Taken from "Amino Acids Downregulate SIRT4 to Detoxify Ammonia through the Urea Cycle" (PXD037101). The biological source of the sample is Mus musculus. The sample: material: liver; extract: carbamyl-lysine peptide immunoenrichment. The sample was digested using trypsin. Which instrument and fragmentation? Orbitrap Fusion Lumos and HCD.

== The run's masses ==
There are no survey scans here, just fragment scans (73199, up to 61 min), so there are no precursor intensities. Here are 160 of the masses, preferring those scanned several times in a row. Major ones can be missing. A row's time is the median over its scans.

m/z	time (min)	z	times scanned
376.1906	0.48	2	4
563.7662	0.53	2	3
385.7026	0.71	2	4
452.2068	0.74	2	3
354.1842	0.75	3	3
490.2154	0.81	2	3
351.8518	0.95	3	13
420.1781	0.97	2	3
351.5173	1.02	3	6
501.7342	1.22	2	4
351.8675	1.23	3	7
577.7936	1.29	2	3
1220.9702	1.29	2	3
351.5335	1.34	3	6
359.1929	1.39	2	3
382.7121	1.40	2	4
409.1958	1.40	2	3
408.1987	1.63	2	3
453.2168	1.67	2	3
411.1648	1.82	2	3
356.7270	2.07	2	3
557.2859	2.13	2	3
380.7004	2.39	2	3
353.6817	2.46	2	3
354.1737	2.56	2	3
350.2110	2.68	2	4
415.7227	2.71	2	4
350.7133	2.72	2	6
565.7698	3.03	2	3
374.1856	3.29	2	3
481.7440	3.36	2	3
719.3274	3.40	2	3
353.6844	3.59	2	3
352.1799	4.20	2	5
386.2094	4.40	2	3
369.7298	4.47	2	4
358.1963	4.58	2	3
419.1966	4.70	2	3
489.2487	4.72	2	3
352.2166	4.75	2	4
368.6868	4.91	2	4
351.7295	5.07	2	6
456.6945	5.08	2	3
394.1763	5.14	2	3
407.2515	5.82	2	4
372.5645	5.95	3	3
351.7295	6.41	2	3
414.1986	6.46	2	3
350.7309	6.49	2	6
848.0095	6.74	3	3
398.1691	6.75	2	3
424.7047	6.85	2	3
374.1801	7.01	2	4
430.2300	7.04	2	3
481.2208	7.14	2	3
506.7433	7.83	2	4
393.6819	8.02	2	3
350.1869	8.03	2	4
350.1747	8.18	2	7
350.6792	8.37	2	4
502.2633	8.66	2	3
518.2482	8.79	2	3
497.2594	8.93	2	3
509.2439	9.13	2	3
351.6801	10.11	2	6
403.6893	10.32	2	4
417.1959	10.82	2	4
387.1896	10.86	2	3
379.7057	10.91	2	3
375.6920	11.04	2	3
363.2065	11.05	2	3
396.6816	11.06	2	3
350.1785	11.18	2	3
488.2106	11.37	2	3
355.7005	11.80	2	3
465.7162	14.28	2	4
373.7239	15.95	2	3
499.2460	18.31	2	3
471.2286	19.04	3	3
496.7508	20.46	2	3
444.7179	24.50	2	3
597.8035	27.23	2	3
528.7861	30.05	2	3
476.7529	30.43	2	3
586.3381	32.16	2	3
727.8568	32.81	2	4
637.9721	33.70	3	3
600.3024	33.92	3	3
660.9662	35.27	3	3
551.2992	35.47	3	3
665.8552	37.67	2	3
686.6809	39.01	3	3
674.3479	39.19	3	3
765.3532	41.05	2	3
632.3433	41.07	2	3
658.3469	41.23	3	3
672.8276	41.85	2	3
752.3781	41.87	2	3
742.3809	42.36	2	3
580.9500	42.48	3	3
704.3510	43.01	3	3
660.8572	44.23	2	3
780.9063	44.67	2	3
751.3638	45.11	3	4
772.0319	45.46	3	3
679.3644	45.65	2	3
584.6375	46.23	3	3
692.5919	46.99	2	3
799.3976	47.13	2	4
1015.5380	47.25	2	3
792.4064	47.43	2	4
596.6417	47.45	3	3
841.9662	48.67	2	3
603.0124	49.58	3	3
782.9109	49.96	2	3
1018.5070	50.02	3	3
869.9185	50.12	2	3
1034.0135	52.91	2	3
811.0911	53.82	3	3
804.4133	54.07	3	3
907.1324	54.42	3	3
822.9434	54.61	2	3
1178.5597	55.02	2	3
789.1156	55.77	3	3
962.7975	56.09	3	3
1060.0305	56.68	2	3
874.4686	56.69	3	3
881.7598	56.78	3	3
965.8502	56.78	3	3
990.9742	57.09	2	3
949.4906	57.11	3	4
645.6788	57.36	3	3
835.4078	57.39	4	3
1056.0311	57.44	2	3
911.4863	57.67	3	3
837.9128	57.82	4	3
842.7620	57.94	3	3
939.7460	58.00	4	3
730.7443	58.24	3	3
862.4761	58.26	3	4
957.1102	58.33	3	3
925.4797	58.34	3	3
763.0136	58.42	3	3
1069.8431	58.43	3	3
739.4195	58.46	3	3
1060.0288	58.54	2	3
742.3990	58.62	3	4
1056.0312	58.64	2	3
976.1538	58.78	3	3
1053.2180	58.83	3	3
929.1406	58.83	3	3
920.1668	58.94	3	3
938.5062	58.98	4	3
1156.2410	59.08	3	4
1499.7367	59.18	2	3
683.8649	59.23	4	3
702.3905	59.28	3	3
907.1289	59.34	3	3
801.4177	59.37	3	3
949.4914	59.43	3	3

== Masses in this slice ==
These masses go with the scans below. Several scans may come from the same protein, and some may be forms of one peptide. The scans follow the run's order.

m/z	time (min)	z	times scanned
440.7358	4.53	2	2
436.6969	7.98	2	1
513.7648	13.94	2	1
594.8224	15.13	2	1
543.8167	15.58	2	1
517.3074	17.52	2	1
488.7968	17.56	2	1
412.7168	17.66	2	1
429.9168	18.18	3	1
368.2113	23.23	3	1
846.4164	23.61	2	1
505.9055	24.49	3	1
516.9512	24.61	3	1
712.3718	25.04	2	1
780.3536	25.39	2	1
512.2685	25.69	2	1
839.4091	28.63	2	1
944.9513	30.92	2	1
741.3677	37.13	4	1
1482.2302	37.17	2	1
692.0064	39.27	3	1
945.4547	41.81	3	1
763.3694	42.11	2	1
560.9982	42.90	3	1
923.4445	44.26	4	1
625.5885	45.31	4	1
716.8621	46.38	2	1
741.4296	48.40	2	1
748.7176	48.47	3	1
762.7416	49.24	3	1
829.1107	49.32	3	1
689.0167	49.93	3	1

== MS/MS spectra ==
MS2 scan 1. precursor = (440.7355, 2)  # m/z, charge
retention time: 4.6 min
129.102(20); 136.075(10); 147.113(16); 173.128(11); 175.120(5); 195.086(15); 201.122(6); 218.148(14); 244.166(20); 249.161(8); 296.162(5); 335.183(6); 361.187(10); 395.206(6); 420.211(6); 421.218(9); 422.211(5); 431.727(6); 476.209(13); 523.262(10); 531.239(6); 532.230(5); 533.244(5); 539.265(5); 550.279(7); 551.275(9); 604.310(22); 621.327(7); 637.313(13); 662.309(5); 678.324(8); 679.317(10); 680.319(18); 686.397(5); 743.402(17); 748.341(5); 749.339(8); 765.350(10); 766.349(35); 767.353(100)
Assigned peaks: 147.113 is y1, 244.166 is y2, 743.402 is y8, 195.086 is b2, 395.206 is b4, 523.262 is b6, 637.313 is b7, 129.102 is y1-H2O, 335.183 is y7-NH3^2, 431.727 is prec-H2O^2
Suggested sequence: HGSLGANPK
Estimated confidence: 99%
Competing matches: none in contention
Protein: Fructose-2,6-bisphosphatase TIGAR (Tigar, Q8BZA9)

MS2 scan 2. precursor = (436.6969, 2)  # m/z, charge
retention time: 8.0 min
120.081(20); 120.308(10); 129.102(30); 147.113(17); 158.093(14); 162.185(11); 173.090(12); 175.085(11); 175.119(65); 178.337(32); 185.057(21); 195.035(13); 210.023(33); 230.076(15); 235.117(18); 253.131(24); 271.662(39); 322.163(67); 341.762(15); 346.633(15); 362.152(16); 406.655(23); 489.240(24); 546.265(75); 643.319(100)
Assigned peaks: 175.119 is y1, 489.240 is y4, 546.265 is y5, 643.319 is y6, 322.163 is y6^2, 230.076 is b2, 158.093 is y1-NH3
Suggested sequence: DNPGENAR
Estimated confidence: 98%
Competing matches: none in contention
Protein: 3-hydroxy-3-methylglutaryl-coenzyme A reductase (Hmgcr, Q01237)

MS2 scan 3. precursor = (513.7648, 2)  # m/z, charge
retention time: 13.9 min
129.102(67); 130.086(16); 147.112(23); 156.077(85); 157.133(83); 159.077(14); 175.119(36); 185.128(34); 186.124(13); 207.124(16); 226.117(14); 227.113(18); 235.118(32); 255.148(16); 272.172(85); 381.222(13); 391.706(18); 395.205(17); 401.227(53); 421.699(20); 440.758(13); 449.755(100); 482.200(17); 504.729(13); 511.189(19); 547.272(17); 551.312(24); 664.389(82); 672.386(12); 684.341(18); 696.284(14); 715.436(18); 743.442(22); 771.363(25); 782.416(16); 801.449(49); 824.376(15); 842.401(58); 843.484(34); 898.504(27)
Assigned peaks: 147.112 is y1, 547.272 is y5, 771.363 is y7, 842.401 is y8, 421.699 is y8^2, 185.128 is b2, 129.102 is y1-H2O, 130.086 is y1-NH3, 157.133 is a2
Suggested sequence: AIASHEGVDK
Estimated confidence: 99%
Competing matches: none in contention
Protein: Aldehyde dehydrogenase, mitochondrial (Aldh2, P47738)

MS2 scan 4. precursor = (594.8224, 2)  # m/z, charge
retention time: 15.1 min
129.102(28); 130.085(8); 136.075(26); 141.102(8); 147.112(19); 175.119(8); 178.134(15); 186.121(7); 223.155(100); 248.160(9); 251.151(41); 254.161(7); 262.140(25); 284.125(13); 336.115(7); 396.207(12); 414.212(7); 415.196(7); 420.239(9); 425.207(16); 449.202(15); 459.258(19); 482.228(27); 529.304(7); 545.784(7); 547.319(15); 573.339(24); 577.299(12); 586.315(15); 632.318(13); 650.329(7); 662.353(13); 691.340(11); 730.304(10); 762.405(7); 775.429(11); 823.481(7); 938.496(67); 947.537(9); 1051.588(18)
Assigned peaks: 147.112 is y1, 248.160 is y2, 547.319 is y4, 662.353 is y5, 775.429 is y6, 938.496 is y7, 1051.588 is y8, 251.151 is b2, 414.212 is b3, 129.102 is y1-H2O, 130.085 is y1-NH3, 529.304 is y4-H2O, 396.207 is b3-H2O, 223.155 is a2, 586.315 is prec-NH3^2, 415.196 is DK(cam)N internal, 577.299 is YIDK(cam) internal, 136.075 is Imm-Y
Suggested sequence: HIYIDK(cam)NTK
Estimated confidence: 75%
Competing matches: none in contention
Protein: Succinate--CoA ligase [ADP/GDP-forming] subunit alpha, mitochondrial (Suclg1, Q9WUM5), if the peptide is right

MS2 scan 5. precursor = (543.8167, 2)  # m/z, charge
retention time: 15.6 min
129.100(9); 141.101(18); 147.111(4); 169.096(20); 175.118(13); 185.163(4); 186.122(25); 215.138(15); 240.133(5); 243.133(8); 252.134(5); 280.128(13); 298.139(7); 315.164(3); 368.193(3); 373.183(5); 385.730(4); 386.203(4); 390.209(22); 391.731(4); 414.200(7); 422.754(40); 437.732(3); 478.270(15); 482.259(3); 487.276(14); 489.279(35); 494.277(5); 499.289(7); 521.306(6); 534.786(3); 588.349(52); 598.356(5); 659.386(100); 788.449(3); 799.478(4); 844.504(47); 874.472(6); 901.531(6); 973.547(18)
Assigned peaks: 175.118 is y1, 390.209 is y3, 489.279 is y4, 588.349 is y5, 659.386 is y6, 844.504 is y7, 422.754 is y7^2, 973.547 is y8, 487.276 is y8^2, 243.133 is b2, 499.289 is b4, 598.356 is b5, 373.183 is y3-NH3, 478.270 is y8-H2O^2, 482.259 is b4-NH3, 215.138 is a2, 315.164 is EK(cam) internal, 368.193 is EK(cam)A-H2O internal, 386.203 is EK(cam)A internal
Suggested sequence: IEK(cam)AVVSQR
Estimated confidence: 75%
Competing matches: none in contention
Protein: Endoplasmin (Hsp90b1, P08113), if the peptide is right

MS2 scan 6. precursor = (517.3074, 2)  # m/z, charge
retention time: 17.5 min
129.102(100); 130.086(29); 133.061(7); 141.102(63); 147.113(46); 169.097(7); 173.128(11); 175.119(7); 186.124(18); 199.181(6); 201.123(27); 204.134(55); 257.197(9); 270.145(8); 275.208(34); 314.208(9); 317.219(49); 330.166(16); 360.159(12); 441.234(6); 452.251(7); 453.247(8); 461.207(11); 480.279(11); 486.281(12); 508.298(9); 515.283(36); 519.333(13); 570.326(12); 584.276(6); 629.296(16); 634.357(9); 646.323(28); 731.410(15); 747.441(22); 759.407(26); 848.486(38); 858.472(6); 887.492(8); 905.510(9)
Assigned peaks: 147.113 is y1, 275.208 is y2, 519.333 is y4, 634.357 is y5, 747.441 is y6, 848.486 is y7, 515.283 is b4, 646.323 is b5, 759.407 is b6, 887.492 is b7, 129.102 is y1-H2O, 130.086 is y1-NH3, 257.197 is y2-H2O, 270.145 is b2-NH3, 629.296 is b5-NH3, 731.410 is a6, 508.298 is prec-H2O^2, 330.166 is TLD internal, 360.159 is LDM internal, 461.207 is TLDM internal
Suggested sequence: K(cam)TLDMIKK
Estimated confidence: 85%
Competing matches: (cam)-KTLDMIKK (5%)
Too few site-determining ions to place the modification firmly.
Protein: Endoplasmin (Hsp90b1, P08113)

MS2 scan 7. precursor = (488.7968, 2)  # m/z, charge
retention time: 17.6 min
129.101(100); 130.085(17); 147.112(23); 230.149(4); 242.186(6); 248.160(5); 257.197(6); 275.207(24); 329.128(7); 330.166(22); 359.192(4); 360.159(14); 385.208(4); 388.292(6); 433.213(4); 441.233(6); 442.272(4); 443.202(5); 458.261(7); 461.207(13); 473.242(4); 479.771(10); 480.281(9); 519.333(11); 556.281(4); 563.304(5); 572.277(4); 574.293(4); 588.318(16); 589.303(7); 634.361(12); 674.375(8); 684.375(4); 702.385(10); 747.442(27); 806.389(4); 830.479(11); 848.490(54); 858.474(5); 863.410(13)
Compared with scan 6, this peptide measures about 57.02 Da lighter. The peaks in common include that scan's y1, y2, y4, y5, y6 and y7. Moved by the same mass: that scan's b4 to 458.261, b5 to 589.303, b6 to 702.385, b7 to 830.479.
Assigned peaks: 147.112 is y1, 275.207 is y2, 388.292 is y3, 519.333 is y4, 634.361 is y5, 747.442 is y6, 848.490 is y7, 230.149 is b2, 458.261 is b4, 589.303 is b5, 702.385 is b6, 830.479 is b7, 129.101 is y1-H2O, 130.085 is y1-NH3, 257.197 is y2-H2O, 441.233 is b4-NH3, 572.277 is b5-NH3, 684.375 is b6-H2O, 480.281 is prec-NH3^2, 242.186 is IK internal, 330.166 is TLD internal, 360.159 is LDM internal, 461.207 is TLDM internal, 473.242 is LDMI internal
Suggested sequence: KTLDMIKK
Estimated confidence: 99%
Competing matches: none in contention
Protein: Endoplasmin (Hsp90b1, P08113)

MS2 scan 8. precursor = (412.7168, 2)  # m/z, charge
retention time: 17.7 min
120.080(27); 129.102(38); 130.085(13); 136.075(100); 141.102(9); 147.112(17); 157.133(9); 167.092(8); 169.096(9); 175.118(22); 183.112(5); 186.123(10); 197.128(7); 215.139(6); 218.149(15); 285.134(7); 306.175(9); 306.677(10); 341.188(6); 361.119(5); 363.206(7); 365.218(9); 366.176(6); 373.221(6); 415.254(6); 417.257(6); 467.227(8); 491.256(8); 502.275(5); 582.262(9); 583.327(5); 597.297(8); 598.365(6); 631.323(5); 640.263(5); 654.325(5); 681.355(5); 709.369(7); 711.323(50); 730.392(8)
Assigned peaks: 175.118 is y1, 363.206 is y3, 491.256 is y4, 654.325 is y5, 136.075 is Imm-Y
Suggested sequence: IGYQSTR
Estimated confidence: 95%
Competing matches: none in contention
Protein: Arylamine N-acetyltransferase 2 (Nat2, P50295)

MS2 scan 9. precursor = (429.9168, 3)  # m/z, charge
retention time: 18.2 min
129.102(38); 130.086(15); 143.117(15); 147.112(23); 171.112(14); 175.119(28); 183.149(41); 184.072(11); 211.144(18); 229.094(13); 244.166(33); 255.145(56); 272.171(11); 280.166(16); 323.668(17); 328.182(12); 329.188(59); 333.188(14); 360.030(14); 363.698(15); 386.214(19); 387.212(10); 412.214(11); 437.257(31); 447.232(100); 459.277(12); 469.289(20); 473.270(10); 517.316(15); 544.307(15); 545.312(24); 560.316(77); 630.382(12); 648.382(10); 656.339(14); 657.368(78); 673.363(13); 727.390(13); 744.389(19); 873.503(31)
Assigned peaks: 147.112 is y1, 469.289 is y3, 873.503 is y7, 437.257 is y7^2, 171.112 is b2, 129.102 is y1-H2O, 130.086 is y1-NH3, 143.117 is a2
Suggested sequence: IGIMPGHIHK(cam)K
Estimated confidence: 35%
Competing matches: IGIMPGHIH(cam)KK (5%)
Too few site-determining ions to place the modification firmly.
Protein: Succinate--CoA ligase [ADP/GDP-forming] subunit alpha, mitochondrial (Suclg1, Q9WUM5), if the peptide is right

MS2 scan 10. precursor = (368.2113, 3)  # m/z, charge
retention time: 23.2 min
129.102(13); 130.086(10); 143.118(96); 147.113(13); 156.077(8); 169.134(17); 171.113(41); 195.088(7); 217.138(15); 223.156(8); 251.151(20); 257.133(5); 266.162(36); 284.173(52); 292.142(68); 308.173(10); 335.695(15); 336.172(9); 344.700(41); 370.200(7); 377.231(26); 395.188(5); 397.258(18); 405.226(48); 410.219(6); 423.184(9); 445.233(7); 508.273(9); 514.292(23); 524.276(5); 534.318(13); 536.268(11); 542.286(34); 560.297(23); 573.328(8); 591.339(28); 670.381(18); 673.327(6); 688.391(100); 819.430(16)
Assigned peaks: 147.113 is y1, 284.173 is y2, 397.258 is y3, 534.318 is y4, 591.339 is y5, 688.391 is y6, 344.700 is y6^2, 819.430 is y7, 410.219 is y7^2, 171.113 is b2, 129.102 is y1-H2O, 130.086 is y1-NH3, 266.162 is y2-H2O, 143.118 is a2, 195.088 is GH internal, 223.156 is HI-CO internal, 251.151 is HI internal, 292.142 is PGH internal, 308.173 is GHI internal, 405.226 is PGHI internal, 423.184 is MPGH internal, 445.233 is GHIH internal, 542.286 is PGHIH internal
Suggested sequence: IGIMPGHIHK
Estimated confidence: 99%
Competing matches: none in contention
Protein: Succinate--CoA ligase [ADP/GDP-forming] subunit alpha, mitochondrial (Suclg1, Q9WUM5)

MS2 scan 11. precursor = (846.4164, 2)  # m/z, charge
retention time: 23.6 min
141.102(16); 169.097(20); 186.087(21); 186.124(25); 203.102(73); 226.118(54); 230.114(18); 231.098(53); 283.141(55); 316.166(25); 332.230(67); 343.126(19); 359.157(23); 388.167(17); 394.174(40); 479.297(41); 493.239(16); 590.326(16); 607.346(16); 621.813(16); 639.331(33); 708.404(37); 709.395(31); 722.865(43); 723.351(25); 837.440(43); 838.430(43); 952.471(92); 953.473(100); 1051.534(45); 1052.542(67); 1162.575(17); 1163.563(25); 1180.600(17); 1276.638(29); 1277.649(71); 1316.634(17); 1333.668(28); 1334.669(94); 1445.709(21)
Assigned peaks: 332.230 is y2, 479.297 is y3, 607.346 is y4, 708.404 is y5, 837.440 is y6, 952.471 is y7, 1051.534 is y8, 1276.638 is y10, 1333.668 is y11, 231.098 is b2, 359.157 is b3, 590.326 is y4-NH3, 1162.575 is y9-NH3, 1316.634 is y11-NH3, 722.865 is y12-NH3^2, 203.102 is a2, 186.087 is QG internal, 226.118 is PQ internal, 230.114 is TQ internal, 283.141 is QGP internal, 953.473 is y7 M+1
Suggested sequence: TEQGPQVDETQFK(cam)K
Estimated confidence: 50%
Competing matches: TEQGPQVDETQFKK(cam) (25%)
Too few site-determining ions to place the modification firmly.
Protein: Aldehyde dehydrogenase, mitochondrial (Aldh2, P47738), if the peptide is right

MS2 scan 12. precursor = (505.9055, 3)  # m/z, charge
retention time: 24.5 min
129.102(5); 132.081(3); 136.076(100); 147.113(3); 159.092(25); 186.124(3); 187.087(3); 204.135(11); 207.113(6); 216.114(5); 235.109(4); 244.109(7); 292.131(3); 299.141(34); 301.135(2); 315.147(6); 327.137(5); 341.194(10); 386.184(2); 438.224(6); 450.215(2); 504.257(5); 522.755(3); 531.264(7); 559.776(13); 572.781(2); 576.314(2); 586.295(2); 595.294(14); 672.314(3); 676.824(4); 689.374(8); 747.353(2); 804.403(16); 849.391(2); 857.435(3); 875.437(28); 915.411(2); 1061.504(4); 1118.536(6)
Assigned peaks: 147.113 is y1, 204.135 is y2, 341.194 is y3, 504.257 is y4, 689.374 is y5, 804.403 is y6, 875.437 is y7, 438.224 is y7^2, 531.264 is y8^2, 1118.536 is y9, 559.776 is y9^2, 595.294 is y10^2, 676.824 is y11^2, 327.137 is b2, 129.102 is y1-H2O, 186.124 is y2-H2O, 857.435 is y7-H2O, 522.755 is y8-NH3^2, 299.141 is a2, 207.113 is YA-CO internal, 216.114 is GW-CO internal, 235.109 is YA internal, 244.109 is GW internal, 292.131 is YAG internal, 315.147 is AGW internal, 386.184 is AGWA internal, 136.076 is Imm-Y, 159.092 is Imm-W
Suggested sequence: YYAGWADK(cam)YHGK
Estimated confidence: 90%
Competing matches: none in contention
Protein: Aldehyde dehydrogenase, mitochondrial (Aldh2, P47738)

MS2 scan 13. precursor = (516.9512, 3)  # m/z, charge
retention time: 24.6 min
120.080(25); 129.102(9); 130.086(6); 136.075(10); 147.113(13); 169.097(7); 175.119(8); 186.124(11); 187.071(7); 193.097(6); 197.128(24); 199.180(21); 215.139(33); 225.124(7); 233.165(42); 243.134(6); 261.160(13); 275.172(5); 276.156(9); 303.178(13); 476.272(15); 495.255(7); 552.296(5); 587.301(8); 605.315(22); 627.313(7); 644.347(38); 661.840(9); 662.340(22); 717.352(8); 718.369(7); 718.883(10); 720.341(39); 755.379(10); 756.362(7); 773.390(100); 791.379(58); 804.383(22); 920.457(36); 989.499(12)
Assigned peaks: 147.113 is y1, 275.172 is y3, 717.352 is y7, 804.383 is y8, 989.499 is y9, 495.255 is y9^2, 661.840 is y12^2, 129.102 is y1-H2O, 130.086 is y1-NH3, 199.180 is a2, 136.075 is Imm-Y
Suggested sequence: ILGYIK(cam)SGQQEGAK
Estimated confidence: 75%
Competing matches: none in contention
Protein: Aldehyde dehydrogenase, mitochondrial (Aldh2, P47738), if the peptide is right

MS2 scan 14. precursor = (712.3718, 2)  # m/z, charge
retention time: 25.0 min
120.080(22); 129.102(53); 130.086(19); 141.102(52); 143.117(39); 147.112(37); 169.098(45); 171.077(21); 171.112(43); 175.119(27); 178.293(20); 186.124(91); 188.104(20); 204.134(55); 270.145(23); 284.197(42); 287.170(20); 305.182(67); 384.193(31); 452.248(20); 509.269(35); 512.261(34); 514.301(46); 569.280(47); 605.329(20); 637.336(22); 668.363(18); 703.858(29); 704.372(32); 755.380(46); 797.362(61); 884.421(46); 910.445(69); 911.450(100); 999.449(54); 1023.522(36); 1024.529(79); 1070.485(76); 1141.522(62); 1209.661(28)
Assigned peaks: 147.112 is y1, 204.134 is y2, 305.182 is y3, 452.248 is y4, 509.269 is y5, 637.336 is y6, 797.362 is y7, 910.445 is y8, 1023.522 is y9, 512.261 is y9^2, 514.301 is b4, 129.102 is y1-H2O, 130.086 is y1-NH3, 186.124 is y2-H2O, 287.170 is y3-H2O, 384.193 is b3-NH3, 188.104 is a2, 703.858 is prec-NH3^2, 120.080 is Imm-F
Suggested sequence: NTK(cam)IIC(cam)QGFTGK
Estimated confidence: 60%
Competing matches: (cam)-NTKIIC(cam)QGFTGK (10%)
Too few site-determining ions to place the modification firmly.
Protein: Succinate--CoA ligase [ADP/GDP-forming] subunit alpha, mitochondrial (Suclg1, Q9WUM5), if the peptide is right

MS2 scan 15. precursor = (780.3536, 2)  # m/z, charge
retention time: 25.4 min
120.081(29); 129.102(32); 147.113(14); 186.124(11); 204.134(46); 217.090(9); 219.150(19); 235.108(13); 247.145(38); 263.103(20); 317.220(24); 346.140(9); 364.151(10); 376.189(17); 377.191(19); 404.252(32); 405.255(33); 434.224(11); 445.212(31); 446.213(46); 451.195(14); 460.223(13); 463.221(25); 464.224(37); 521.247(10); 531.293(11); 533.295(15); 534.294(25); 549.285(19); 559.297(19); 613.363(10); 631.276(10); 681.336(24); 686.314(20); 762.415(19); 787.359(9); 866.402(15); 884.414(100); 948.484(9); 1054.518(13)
Assigned peaks: 147.113 is y1, 204.134 is y2, 434.224 is y4, 686.314 is y6, 787.359 is y7, 884.414 is y8, 1054.518 is y10, 263.103 is b2, 129.102 is y1-H2O, 186.124 is y2-H2O, 866.402 is y8-H2O, 235.108 is a2, 364.151 is a3, 451.195 is PTHD internal, 120.081 is Imm-F
Suggested sequence: FDENGLPTHDTEGK
Estimated confidence: 99%
Competing matches: none in contention
Protein: Cysteine--tRNA ligase, cytoplasmic (Cars1, Q9ER72)

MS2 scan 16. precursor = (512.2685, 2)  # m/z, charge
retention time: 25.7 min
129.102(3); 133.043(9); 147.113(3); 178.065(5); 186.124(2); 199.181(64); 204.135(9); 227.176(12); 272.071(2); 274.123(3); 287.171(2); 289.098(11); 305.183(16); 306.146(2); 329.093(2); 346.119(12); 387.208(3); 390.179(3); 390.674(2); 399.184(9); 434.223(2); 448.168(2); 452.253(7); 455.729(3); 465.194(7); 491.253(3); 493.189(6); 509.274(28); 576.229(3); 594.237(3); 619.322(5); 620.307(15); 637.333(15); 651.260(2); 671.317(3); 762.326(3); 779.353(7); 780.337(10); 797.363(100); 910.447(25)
Assigned peaks: 147.113 is y1, 204.135 is y2, 305.183 is y3, 452.253 is y4, 509.274 is y5, 637.333 is y6, 797.363 is y7, 399.184 is y7^2, 910.447 is y8, 455.729 is y8^2, 227.176 is b2, 387.208 is b3, 129.102 is y1-H2O, 186.124 is y2-H2O, 287.171 is y3-H2O, 619.322 is y6-H2O, 620.307 is y6-NH3, 779.353 is y7-H2O, 780.337 is y7-NH3, 390.179 is y7-H2O^2, 390.674 is y7-NH3^2, 199.181 is a2, 274.123 is IC(cam) internal, 289.098 is C(cam)Q internal, 306.146 is GFT internal, 346.119 is C(cam)QG internal, 493.189 is C(cam)QGF internal, 133.043 is Imm-C(cam)
Suggested sequence: IIC(cam)QGFTGK
Estimated confidence: 99%
Competing matches: none in contention
Protein: Succinate--CoA ligase [ADP/GDP-forming] subunit alpha, mitochondrial (Suclg1, Q9WUM5)

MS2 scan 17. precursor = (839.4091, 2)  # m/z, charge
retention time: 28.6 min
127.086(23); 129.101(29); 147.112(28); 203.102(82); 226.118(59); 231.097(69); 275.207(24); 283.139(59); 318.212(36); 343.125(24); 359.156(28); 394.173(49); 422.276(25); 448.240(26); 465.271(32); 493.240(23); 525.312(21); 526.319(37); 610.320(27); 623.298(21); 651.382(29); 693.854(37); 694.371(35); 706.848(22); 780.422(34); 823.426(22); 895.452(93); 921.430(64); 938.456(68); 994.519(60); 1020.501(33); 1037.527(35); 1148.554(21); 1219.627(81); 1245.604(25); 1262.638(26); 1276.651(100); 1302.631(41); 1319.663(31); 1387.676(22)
Assigned peaks: none
Suggested sequence: unknown

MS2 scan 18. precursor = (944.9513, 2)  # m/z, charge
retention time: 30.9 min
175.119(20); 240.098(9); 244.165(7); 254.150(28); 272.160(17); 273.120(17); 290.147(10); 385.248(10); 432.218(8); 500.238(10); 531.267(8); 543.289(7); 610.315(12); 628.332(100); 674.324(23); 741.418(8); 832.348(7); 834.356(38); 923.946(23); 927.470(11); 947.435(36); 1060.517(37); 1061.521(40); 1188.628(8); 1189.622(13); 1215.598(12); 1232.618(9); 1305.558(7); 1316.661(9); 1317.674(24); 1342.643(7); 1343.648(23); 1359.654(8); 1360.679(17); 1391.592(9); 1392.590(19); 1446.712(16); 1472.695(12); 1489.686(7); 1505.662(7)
Assigned peaks: none
Suggested sequence: no peptide assigned

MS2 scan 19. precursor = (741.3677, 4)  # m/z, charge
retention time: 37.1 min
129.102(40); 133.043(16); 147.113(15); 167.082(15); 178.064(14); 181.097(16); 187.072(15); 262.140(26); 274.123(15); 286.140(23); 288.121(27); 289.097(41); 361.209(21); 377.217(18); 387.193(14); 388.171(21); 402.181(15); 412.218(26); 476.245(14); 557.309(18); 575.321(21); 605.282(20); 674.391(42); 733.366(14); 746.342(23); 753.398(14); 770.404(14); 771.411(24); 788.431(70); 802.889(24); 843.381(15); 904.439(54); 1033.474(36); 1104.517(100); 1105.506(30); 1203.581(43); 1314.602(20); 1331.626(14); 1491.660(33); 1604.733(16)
Assigned peaks: 147.113 is y1, 262.140 is y2, 361.209 is y3, 605.282 is y5, 733.366 is y6, 904.439 is y8, 1033.474 is y9, 1104.517 is y10, 1203.581 is y11, 1331.626 is y12, 1491.660 is y13, 746.342 is y13^2, 1604.733 is y14, 802.889 is y14^2, 377.217 is b3, 575.321 is b5, 674.391 is b6, 788.431 is b7, 129.102 is y1-H2O, 1314.602 is y12-NH3, 557.309 is b5-H2O, 770.404 is b7-H2O, 771.411 is b7-NH3, 187.072 is GE internal, 274.123 is IC(cam) internal, 286.140 is PST internal, 288.121 is TGE internal, 289.097 is C(cam)Q internal, 402.181 is IC(cam)Q internal, 412.218 is PTVN internal, 133.043 is Imm-C(cam)
Suggested sequence: KTFPTVNPSTGEVIC(cam)QVAEGNKEDVDK
Estimated confidence: 99%
Competing matches: none in contention
Protein: Aldehyde dehydrogenase, mitochondrial (Aldh2, P47738)

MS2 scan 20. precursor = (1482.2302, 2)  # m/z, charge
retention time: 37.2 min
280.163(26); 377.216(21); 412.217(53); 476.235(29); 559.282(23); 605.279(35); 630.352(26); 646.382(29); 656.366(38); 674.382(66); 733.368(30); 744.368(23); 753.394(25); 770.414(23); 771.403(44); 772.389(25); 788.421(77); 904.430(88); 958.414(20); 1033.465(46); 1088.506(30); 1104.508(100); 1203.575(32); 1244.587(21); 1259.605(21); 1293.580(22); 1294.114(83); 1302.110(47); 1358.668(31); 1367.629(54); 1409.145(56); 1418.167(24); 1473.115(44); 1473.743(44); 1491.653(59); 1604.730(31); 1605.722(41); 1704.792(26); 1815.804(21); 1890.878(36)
Relative to scan 19, the neutral mass is about 1.00 Da heavier. Shared peaks include that scan's b6, b7, y5, y6, y8, y9, y10 and y11. Moved by the same mass: scan 19's y14 to 1605.722.
Assigned peaks: 476.235 is y4, 605.279 is y5, 733.368 is y6, 904.430 is y8, 1033.465 is y9, 1104.508 is y10, 1203.575 is y11, 1605.722 is y14, 1704.792 is y15, 1890.878 is y17, 1088.506 is y20^2, 1294.114 is y24^2, 1367.629 is y25^2, 1418.167 is y26^2, 377.216 is b3, 674.382 is b6, 788.421 is b7, 1259.605 is b12, 1244.587 is b23^2, 1302.110 is b24^2, 1409.145 is b26^2, 1815.804 is y16-H2O, 1358.668 is y25-H2O^2, 656.366 is b6-H2O, 770.414 is b7-H2O, 771.403 is b7-NH3, 1293.580 is b24-NH3^2, 412.217 is PTVN internal
Suggested sequence: KTFPTVNPSTGEVIC(cam)Q(deam)VAEGNKEDVDK
Estimated confidence: 90%
Competing matches: none in contention
Protein: Aldehyde dehydrogenase, mitochondrial (Aldh2, P47738)

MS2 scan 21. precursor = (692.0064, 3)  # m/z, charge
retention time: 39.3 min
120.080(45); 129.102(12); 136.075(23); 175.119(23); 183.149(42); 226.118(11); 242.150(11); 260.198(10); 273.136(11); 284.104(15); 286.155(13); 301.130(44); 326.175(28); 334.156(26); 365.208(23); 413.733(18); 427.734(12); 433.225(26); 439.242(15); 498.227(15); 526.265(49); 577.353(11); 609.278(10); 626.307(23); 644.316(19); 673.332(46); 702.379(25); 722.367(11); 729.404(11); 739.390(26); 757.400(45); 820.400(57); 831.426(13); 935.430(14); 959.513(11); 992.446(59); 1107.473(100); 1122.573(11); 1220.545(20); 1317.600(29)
Assigned peaks: 175.119 is y1, 526.265 is y4, 673.332 is y5, 820.400 is y6, 935.430 is y7, 992.446 is y8, 1107.473 is y9, 1220.545 is y10, 1317.600 is y11, 301.130 is b2, 644.316 is b5, 757.400 is b6, 427.734 is b7^2, 626.307 is b5-H2O, 739.390 is b6-H2O, 1122.573 is b10-NH3, 273.136 is a2, 729.404 is a6, 120.080 is Imm-F, 136.075 is Imm-Y
Suggested sequence: YHGK(cam)TIPIDGDFFSYTR
Estimated confidence: 70%
Competing matches: none in contention
Protein: Aldehyde dehydrogenase, mitochondrial (Aldh2, P47738), if the peptide is right

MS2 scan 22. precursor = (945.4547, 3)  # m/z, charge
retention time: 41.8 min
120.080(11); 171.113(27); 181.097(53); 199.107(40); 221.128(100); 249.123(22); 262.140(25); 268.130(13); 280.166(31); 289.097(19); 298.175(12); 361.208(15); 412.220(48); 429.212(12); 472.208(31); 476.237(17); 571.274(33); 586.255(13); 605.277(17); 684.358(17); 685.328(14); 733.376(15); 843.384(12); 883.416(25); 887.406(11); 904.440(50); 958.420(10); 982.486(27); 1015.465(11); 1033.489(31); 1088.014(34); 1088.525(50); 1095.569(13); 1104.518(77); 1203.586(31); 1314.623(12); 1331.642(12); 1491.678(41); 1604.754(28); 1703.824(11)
Compared with scan 19, this peptide measures about 128.10 Da lighter. The peaks in common include scan 19's y6, y8, y9, y10, y11, y12, y13 and y14. Moved by the same mass: that scan's b3 to 249.123 (b2 here).
Assigned peaks: 262.140 is y2, 361.208 is y3, 476.237 is y4, 605.277 is y5, 733.376 is y6, 904.440 is y8, 1033.489 is y9, 1104.518 is y10, 1203.586 is y11, 1331.642 is y12, 1491.678 is y13, 1604.754 is y14, 1703.824 is y15, 1088.014 is y20^2, 249.123 is b2, 887.406 is y8-NH3, 1015.465 is y9-H2O, 1314.623 is y12-NH3, 429.212 is b4-H2O, 221.128 is a2, 171.113 is VA internal, 181.097 is PT-H2O internal, 199.107 is PT internal, 280.166 is PTV-H2O internal, 289.097 is C(cam)Q internal, 298.175 is PTV internal, 412.220 is PTVN internal, 472.208 is PSTGE internal, 571.274 is PSTGEV internal, 120.080 is Imm-F
Suggested sequence: TFPTVNPSTGEVIC(cam)QVAEGNKEDVDK
Estimated confidence: 99%
Competing matches: none in contention
Protein: Aldehyde dehydrogenase, mitochondrial (Aldh2, P47738)

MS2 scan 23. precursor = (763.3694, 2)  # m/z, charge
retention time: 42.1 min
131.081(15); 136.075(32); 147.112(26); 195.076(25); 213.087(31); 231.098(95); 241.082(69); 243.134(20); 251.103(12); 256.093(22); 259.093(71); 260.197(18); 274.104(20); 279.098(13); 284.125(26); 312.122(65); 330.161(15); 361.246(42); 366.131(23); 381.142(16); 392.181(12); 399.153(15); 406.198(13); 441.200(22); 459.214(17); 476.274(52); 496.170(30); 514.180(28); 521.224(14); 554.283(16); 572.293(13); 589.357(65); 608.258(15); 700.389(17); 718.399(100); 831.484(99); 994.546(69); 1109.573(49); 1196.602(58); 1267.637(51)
Assigned peaks: 147.112 is y1, 260.197 is y2, 361.246 is y3, 476.274 is y4, 589.357 is y5, 718.399 is y6, 831.484 is y7, 994.546 is y8, 1109.573 is y9, 1196.602 is y10, 1267.637 is y11, 259.093 is b2, 700.389 is y6-H2O, 241.082 is b2-H2O, 312.122 is b3-H2O, 399.153 is b4-H2O, 514.180 is b5-H2O, 231.098 is a2, 243.134 is LE internal, 251.103 is DY-CO internal, 256.093 is ASD-H2O internal, 274.104 is ASD internal, 279.098 is DY internal, 366.131 is SDY internal, 392.181 is DYL internal, 406.198 is YLE internal, 521.224 is DYLE internal, 136.075 is Imm-Y
Suggested sequence: EEASDYLELDTIK
Estimated confidence: 99%
Competing matches: none in contention
Protein: Endoplasmin (Hsp90b1, P08113)

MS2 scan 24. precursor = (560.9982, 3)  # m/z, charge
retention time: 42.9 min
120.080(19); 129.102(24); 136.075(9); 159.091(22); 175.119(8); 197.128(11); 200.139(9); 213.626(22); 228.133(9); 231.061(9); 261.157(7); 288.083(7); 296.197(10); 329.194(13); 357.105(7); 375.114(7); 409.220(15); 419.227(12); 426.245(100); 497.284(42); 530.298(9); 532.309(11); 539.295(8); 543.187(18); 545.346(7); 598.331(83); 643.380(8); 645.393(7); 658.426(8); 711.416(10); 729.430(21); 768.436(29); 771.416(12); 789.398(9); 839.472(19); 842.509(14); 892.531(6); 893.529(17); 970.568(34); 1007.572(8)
Assigned peaks: 175.119 is y1, 329.194 is y3, 426.245 is y4, 213.626 is y4^2, 497.284 is y5, 598.331 is y6, 711.416 is y7, 768.436 is y8, 839.472 is y9, 200.139 is b2, 729.430 is b7, 842.509 is b8, 970.568 is b10, 409.220 is y4-NH3, 197.128 is PV internal, 296.197 is PVV internal, 419.227 is SFIA internal, 530.298 is PVVSF internal, 643.380 is PVVSFI internal, 120.080 is Imm-F
Suggested sequence: AKPVVSFIAGITAPPGR
Estimated confidence: 99%
Competing matches: none in contention
Protein: Succinate--CoA ligase [ADP/GDP-forming] subunit alpha, mitochondrial (Suclg1, Q9WUM5)

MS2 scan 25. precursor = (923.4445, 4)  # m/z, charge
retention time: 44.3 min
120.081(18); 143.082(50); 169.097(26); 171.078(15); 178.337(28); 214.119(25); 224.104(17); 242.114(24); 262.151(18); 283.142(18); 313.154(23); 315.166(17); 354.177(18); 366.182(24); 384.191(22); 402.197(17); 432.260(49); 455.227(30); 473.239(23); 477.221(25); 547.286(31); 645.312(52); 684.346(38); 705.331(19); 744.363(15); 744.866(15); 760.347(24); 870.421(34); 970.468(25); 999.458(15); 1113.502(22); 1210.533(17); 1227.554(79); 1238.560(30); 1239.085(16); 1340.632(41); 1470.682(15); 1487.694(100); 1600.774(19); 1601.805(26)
Assigned peaks: 262.151 is y2, 432.260 is y4, 547.286 is y5, 684.346 is y6, 870.421 is y7, 999.458 is y8, 1113.502 is y9, 1227.554 is y10, 1340.632 is y11, 1487.694 is y12, 744.363 is y12^2, 1600.774 is y13, 143.082 is b2, 214.119 is b3, 315.166 is b4, 402.197 is b5, 473.239 is b6, 1210.533 is y10-NH3, 1470.682 is y12-NH3, 384.191 is b5-H2O, 455.227 is b6-H2O, 169.097 is PA internal, 283.142 is APN internal, 477.221 is PNHQ internal, 645.312 is PAPNHQ internal, 120.081 is Imm-F, 744.866 is y12^2 M+1
Suggested sequence: AAATSAVPAPNHQPEVFC(cam)NQIFINNEWHDAVSR
Estimated confidence: 99%
Competing matches: none in contention
Protein: Aldehyde dehydrogenase, mitochondrial (Aldh2, P47738)

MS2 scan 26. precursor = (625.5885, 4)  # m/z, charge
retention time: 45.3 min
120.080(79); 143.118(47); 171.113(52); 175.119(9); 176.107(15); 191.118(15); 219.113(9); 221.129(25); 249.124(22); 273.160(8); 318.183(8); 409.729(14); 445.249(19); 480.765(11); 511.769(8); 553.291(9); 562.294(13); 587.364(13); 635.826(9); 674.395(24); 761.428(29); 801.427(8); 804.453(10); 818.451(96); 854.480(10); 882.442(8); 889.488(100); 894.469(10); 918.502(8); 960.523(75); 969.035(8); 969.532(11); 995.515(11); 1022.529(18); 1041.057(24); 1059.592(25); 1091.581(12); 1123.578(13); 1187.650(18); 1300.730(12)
Assigned peaks: 175.119 is y1, 587.364 is y4, 674.395 is y5, 761.428 is y6, 818.451 is y7, 409.729 is y7^2, 889.488 is y8, 445.249 is y8^2, 960.523 is y9, 480.765 is y9^2, 1059.592 is y10, 1187.650 is y11, 1300.730 is y12, 804.453 is y15^2, 918.502 is y17^2, 969.035 is y18^2, 1041.057 is y20^2, 1091.581 is y21^2, 171.113 is b2, 318.183 is b3, 801.427 is y7-NH3, 143.118 is a2, 191.118 is AF-CO internal, 219.113 is AF internal, 221.129 is FT-CO internal, 249.124 is FT internal, 120.080 is Imm-F, 969.532 is y18^2 M+1
Suggested sequence: VAFTGSTEVGHLIQVAAGSSNLK(cam)R
Estimated confidence: 70%
Competing matches: none in contention
Protein: Aldehyde dehydrogenase, mitochondrial (Aldh2, P47738), if the peptide is right

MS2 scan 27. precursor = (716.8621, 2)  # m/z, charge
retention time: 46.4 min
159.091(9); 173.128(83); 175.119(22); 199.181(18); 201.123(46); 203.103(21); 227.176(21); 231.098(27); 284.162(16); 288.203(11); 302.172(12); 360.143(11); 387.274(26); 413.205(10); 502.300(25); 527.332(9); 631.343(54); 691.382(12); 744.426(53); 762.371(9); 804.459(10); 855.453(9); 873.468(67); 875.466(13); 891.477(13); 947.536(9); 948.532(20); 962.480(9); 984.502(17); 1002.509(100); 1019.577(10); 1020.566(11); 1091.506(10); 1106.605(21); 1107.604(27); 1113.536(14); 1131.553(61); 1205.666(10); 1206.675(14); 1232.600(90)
Assigned peaks: 175.119 is y1, 288.203 is y2, 387.274 is y3, 502.300 is y4, 631.343 is y5, 744.426 is y6, 873.468 is y7, 1002.509 is y8, 1131.553 is y9, 1232.600 is y10, 201.123 is b2, 302.172 is b3, 855.453 is y7-H2O, 984.502 is y8-H2O, 1113.536 is y9-H2O, 284.162 is b3-H2O, 413.205 is b4-H2O, 173.128 is a2, 203.103 is TE-CO internal, 231.098 is TE internal, 360.143 is TEE internal
Suggested sequence: SLTEEEIEDVLR
Estimated confidence: 99%
Competing matches: none in contention
Protein: Arylamine N-acetyltransferase 2 (Nat2, P50295)

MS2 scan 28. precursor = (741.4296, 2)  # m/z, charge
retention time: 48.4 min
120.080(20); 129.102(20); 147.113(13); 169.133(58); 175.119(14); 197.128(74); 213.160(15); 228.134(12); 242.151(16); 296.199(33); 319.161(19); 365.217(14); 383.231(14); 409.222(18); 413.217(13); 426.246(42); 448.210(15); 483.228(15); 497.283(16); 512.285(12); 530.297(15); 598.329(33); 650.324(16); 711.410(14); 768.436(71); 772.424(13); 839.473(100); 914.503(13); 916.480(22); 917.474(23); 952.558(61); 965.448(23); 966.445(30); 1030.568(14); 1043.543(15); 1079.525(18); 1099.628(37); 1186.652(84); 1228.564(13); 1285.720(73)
Against scan 24, this peptide measures about 199.13 Da lighter. Shared peaks include that scan's y1, y4, y5, y6, y7, y8 and y9. Moved by the same mass: scan 24's b7 to 530.297 (b5 here).
Assigned peaks: 175.119 is y1, 426.246 is y4, 497.283 is y5, 598.329 is y6, 711.410 is y7, 768.436 is y8, 839.473 is y9, 952.558 is y10, 1099.628 is y11, 1186.652 is y12, 1285.720 is y13, 197.128 is b2, 296.199 is b3, 383.231 is b4, 530.297 is b5, 409.222 is y4-NH3, 365.217 is b4-H2O, 512.285 is b5-H2O, 169.133 is a2, 242.151 is IAG internal, 120.080 is Imm-F
Suggested sequence: PVVSFIAGITAPPGR
Estimated confidence: 99%
Competing matches: none in contention
Protein: Succinate--CoA ligase [ADP/GDP-forming] subunit alpha, mitochondrial (Suclg1, Q9WUM5)

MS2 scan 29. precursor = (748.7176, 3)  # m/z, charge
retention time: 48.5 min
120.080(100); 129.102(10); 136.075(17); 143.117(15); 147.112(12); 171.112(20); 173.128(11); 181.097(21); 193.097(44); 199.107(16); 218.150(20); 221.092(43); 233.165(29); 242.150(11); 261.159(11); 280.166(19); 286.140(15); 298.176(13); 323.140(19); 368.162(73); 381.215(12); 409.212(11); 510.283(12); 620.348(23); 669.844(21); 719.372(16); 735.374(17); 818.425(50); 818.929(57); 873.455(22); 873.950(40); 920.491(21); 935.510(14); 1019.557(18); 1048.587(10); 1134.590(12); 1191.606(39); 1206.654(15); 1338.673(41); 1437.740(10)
Assigned peaks: 147.112 is y1, 218.150 is y2, 620.348 is y6, 735.374 is y7, 920.491 is y8, 1019.557 is y9, 510.283 is y9^2, 1134.590 is y10, 1191.606 is y11, 1338.673 is y12, 669.844 is y12^2, 1437.740 is y13, 719.372 is y13^2, 818.425 is y15^2, 221.092 is b2, 368.162 is b3, 129.102 is y1-H2O, 873.455 is y16-H2O^2, 873.950 is y16-NH3^2, 193.097 is a2, 171.112 is PT-CO internal, 181.097 is PT-H2O internal, 199.107 is PT internal, 233.165 is FI-CO internal, 242.150 is IQ internal, 261.159 is FI internal, 280.166 is PTV-H2O internal, 298.176 is PTV internal, 120.080 is Imm-F, 136.075 is Imm-Y, 818.929 is y15^2 M+1
Suggested sequence: GYFIQPTVFGDVK(cam)DGMTIAK
Estimated confidence: 90%
Competing matches: none in contention
Protein: Aldehyde dehydrogenase, mitochondrial (Aldh2, P47738)

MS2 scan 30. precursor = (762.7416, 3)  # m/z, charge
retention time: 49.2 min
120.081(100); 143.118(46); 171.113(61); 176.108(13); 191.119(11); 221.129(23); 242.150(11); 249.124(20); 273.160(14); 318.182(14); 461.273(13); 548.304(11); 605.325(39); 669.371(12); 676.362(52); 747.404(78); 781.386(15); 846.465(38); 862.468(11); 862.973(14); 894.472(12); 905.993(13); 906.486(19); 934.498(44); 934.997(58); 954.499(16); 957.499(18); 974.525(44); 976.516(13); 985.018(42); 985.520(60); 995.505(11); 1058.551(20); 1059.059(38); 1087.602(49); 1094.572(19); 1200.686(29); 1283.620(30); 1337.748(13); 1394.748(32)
Assigned peaks: 461.273 is y4, 548.304 is y5, 605.325 is y6, 676.362 is y7, 747.404 is y8, 846.465 is y9, 974.525 is y10, 1087.602 is y11, 1200.686 is y12, 1337.748 is y13, 669.371 is y13^2, 1394.748 is y14, 862.468 is y17^2, 905.993 is y18^2, 934.498 is y19^2, 985.018 is y20^2, 1058.551 is y21^2, 171.113 is b2, 318.182 is b3, 957.499 is y10-NH3, 976.516 is y20-NH3^2, 143.118 is a2, 221.129 is FT-CO internal, 242.150 is IQ internal, 249.124 is FT internal, 120.081 is Imm-F, 862.973 is y17^2 M+1, 934.997 is y19^2 M+1, 985.520 is y20^2 M+1, 1059.059 is y21^2 M+1
Suggested sequence: VAFTGSTEVGHLIQVAAGSSNLK
Estimated confidence: 99%
Competing matches: none in contention
Protein: Aldehyde dehydrogenase, mitochondrial (Aldh2, P47738)

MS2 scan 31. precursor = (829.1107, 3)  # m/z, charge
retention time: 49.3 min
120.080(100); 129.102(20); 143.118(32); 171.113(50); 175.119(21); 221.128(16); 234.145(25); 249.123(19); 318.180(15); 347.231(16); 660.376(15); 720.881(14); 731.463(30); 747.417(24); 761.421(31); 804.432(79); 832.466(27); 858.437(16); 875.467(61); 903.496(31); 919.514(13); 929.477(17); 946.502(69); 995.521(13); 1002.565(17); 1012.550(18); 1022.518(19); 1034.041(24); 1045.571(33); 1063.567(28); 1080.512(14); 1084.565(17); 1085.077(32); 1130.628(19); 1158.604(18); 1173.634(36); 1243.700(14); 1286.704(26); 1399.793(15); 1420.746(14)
Against scan 30, the neutral mass is about 199.11 Da heavier. The peaks in common include scan 30's b2 and b3. Shifted by that mass: scan 30's y4 to 660.376 (y5 here), y5 to 747.417 (y6 here), y6 to 804.432 (y7 here), y7 to 875.467 (y8 here), y8 to 946.502 (y9 here).
Assigned peaks: 175.119 is y1, 660.376 is y5, 747.417 is y6, 804.432 is y7, 875.467 is y8, 946.502 is y9, 1045.571 is y10, 1173.634 is y11, 1286.704 is y12, 1399.793 is y13, 1034.041 is y20^2, 1084.565 is y21^2, 171.113 is b2, 318.180 is b3, 720.881 is b14^2, 858.437 is y8-NH3, 929.477 is y9-NH3, 143.118 is a2, 221.128 is FT-CO internal, 249.123 is FT internal, 120.080 is Imm-F
Suggested sequence: VAFTGSTEVGHLIQVAAGSSNLK(carb)R
Estimated confidence: 90%
Competing matches: none in contention
Protein: Aldehyde dehydrogenase, mitochondrial (Aldh2, P47738)

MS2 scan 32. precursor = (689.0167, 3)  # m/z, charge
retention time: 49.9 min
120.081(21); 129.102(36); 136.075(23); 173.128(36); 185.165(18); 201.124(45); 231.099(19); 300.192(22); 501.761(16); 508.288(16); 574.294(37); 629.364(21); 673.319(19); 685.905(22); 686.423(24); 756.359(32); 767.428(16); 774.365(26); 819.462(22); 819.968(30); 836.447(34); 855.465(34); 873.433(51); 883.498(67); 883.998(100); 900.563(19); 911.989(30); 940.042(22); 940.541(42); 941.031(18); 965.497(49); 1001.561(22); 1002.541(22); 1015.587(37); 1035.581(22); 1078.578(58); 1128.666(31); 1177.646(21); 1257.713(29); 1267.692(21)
Assigned peaks: 686.423 is y5, 900.563 is y7, 1015.587 is y8, 508.288 is y8^2, 1128.666 is y9, 1257.713 is y10, 629.364 is y10^2, 685.905 is y11^2, 767.428 is y12^2, 774.365 is b13-NH3^2, 231.099 is a2, 136.075 is Imm-Y
Suggested sequence: EEASDYLELDTIK(cam)NLVR
Estimated confidence: 35%
Competing matches: none in contention
Protein: Endoplasmin (Hsp90b1, P08113), if the peptide is right

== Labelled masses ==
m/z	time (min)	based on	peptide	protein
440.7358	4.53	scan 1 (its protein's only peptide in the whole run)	HGSLGANPK	Tigar (rests on one peptide)
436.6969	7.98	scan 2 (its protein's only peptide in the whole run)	DNPGENAR	Hmgcr (rests on one peptide)
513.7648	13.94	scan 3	AIASHEGVDK	Aldh2
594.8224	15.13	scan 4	HIYIDK(cam)NTK (uncertain)	Suclg1, if the peptide is right
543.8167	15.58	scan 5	IEK(cam)AVVSQR (uncertain)	Hsp90b1, if the peptide is right
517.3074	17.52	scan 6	K(cam)TLDMIKK (site uncertain)	Hsp90b1
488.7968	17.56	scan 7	KTLDMIKK	Hsp90b1
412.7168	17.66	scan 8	IGYQSTR	Nat2
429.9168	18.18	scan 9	IGIMPGHIHK(cam)K (only a guess)	Suclg1, if the peptide is right
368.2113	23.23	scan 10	IGIMPGHIHK	Suclg1
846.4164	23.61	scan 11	TEQGPQVDETQFK(cam)K (uncertain)	Aldh2, if the peptide is right
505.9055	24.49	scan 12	YYAGWADK(cam)YHGK	Aldh2
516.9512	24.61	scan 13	ILGYIK(cam)SGQQEGAK (uncertain)	Aldh2, if the peptide is right
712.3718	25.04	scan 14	NTK(cam)IIC(cam)QGFTGK (uncertain)	Suclg1, if the peptide is right
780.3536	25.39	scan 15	FDENGLPTHDTEGK	Cars1
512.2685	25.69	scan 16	IIC(cam)QGFTGK	Suclg1
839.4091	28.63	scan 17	unassigned	-
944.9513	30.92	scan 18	unassigned	-
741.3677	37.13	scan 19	KTFPTVNPSTGEVIC(cam)QVAEGNKEDVDK	Aldh2
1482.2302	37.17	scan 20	KTFPTVNPSTGEVIC(cam)Q(deam)VAEGNKEDVDK	Aldh2
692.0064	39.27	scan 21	YHGK(cam)TIPIDGDFFSYTR (uncertain)	Aldh2, if the peptide is right
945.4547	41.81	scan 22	TFPTVNPSTGEVIC(cam)QVAEGNKEDVDK	Aldh2
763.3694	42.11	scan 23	EEASDYLELDTIK	Hsp90b1
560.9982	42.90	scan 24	AKPVVSFIAGITAPPGR	Suclg1
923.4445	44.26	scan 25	AAATSAVPAPNHQPEVFC(cam)NQIFINNEWHDAVSR	Aldh2
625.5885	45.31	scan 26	VAFTGSTEVGHLIQVAAGSSNLK(cam)R (uncertain)	Aldh2, if the peptide is right
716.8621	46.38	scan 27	SLTEEEIEDVLR	Nat2
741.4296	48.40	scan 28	PVVSFIAGITAPPGR	Suclg1
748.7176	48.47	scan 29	GYFIQPTVFGDVK(cam)DGMTIAK	Aldh2
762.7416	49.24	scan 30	VAFTGSTEVGHLIQVAAGSSNLK	Aldh2
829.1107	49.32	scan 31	VAFTGSTEVGHLIQVAAGSSNLK(carb)R	Aldh2
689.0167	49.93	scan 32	EEASDYLELDTIK(cam)NLVR (only a guess)	Hsp90b1, if the peptide is right

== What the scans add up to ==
- Scans 3, 12, 19, 20, 22, 25, 29, 30 and 31: 8 peptides of Aldehyde dehydrogenase, mitochondrial (Aldh2, P47738). These scans cover residues 21-80, 150-161, 250-283 and 397-416 of its 519 residues. Scans 11, 13, 21 and 26 may belong here too.
- Scans 6, 7 and 23: 2 peptides of Endoplasmin (Hsp90b1, P08113). These scans cover residues 253-265 and 467-474 of its 802 residues. Scans 5 and 32 may belong here too.
- Scans 8 and 27: 2 peptides of Arylamine N-acetyltransferase 2 (Nat2, P50295). These scans cover residues 10-16 and 257-268 of its 290 residues.
- Scans 10, 16, 24 and 28: 4 peptides of Succinate--CoA ligase [ADP/GDP-forming] subunit alpha, mitochondrial (Suclg1, Q9WUM5). These scans cover residues 58-66, 183-192 and 279-295 of its 346 residues. Scans 4, 9 and 14 may belong here too.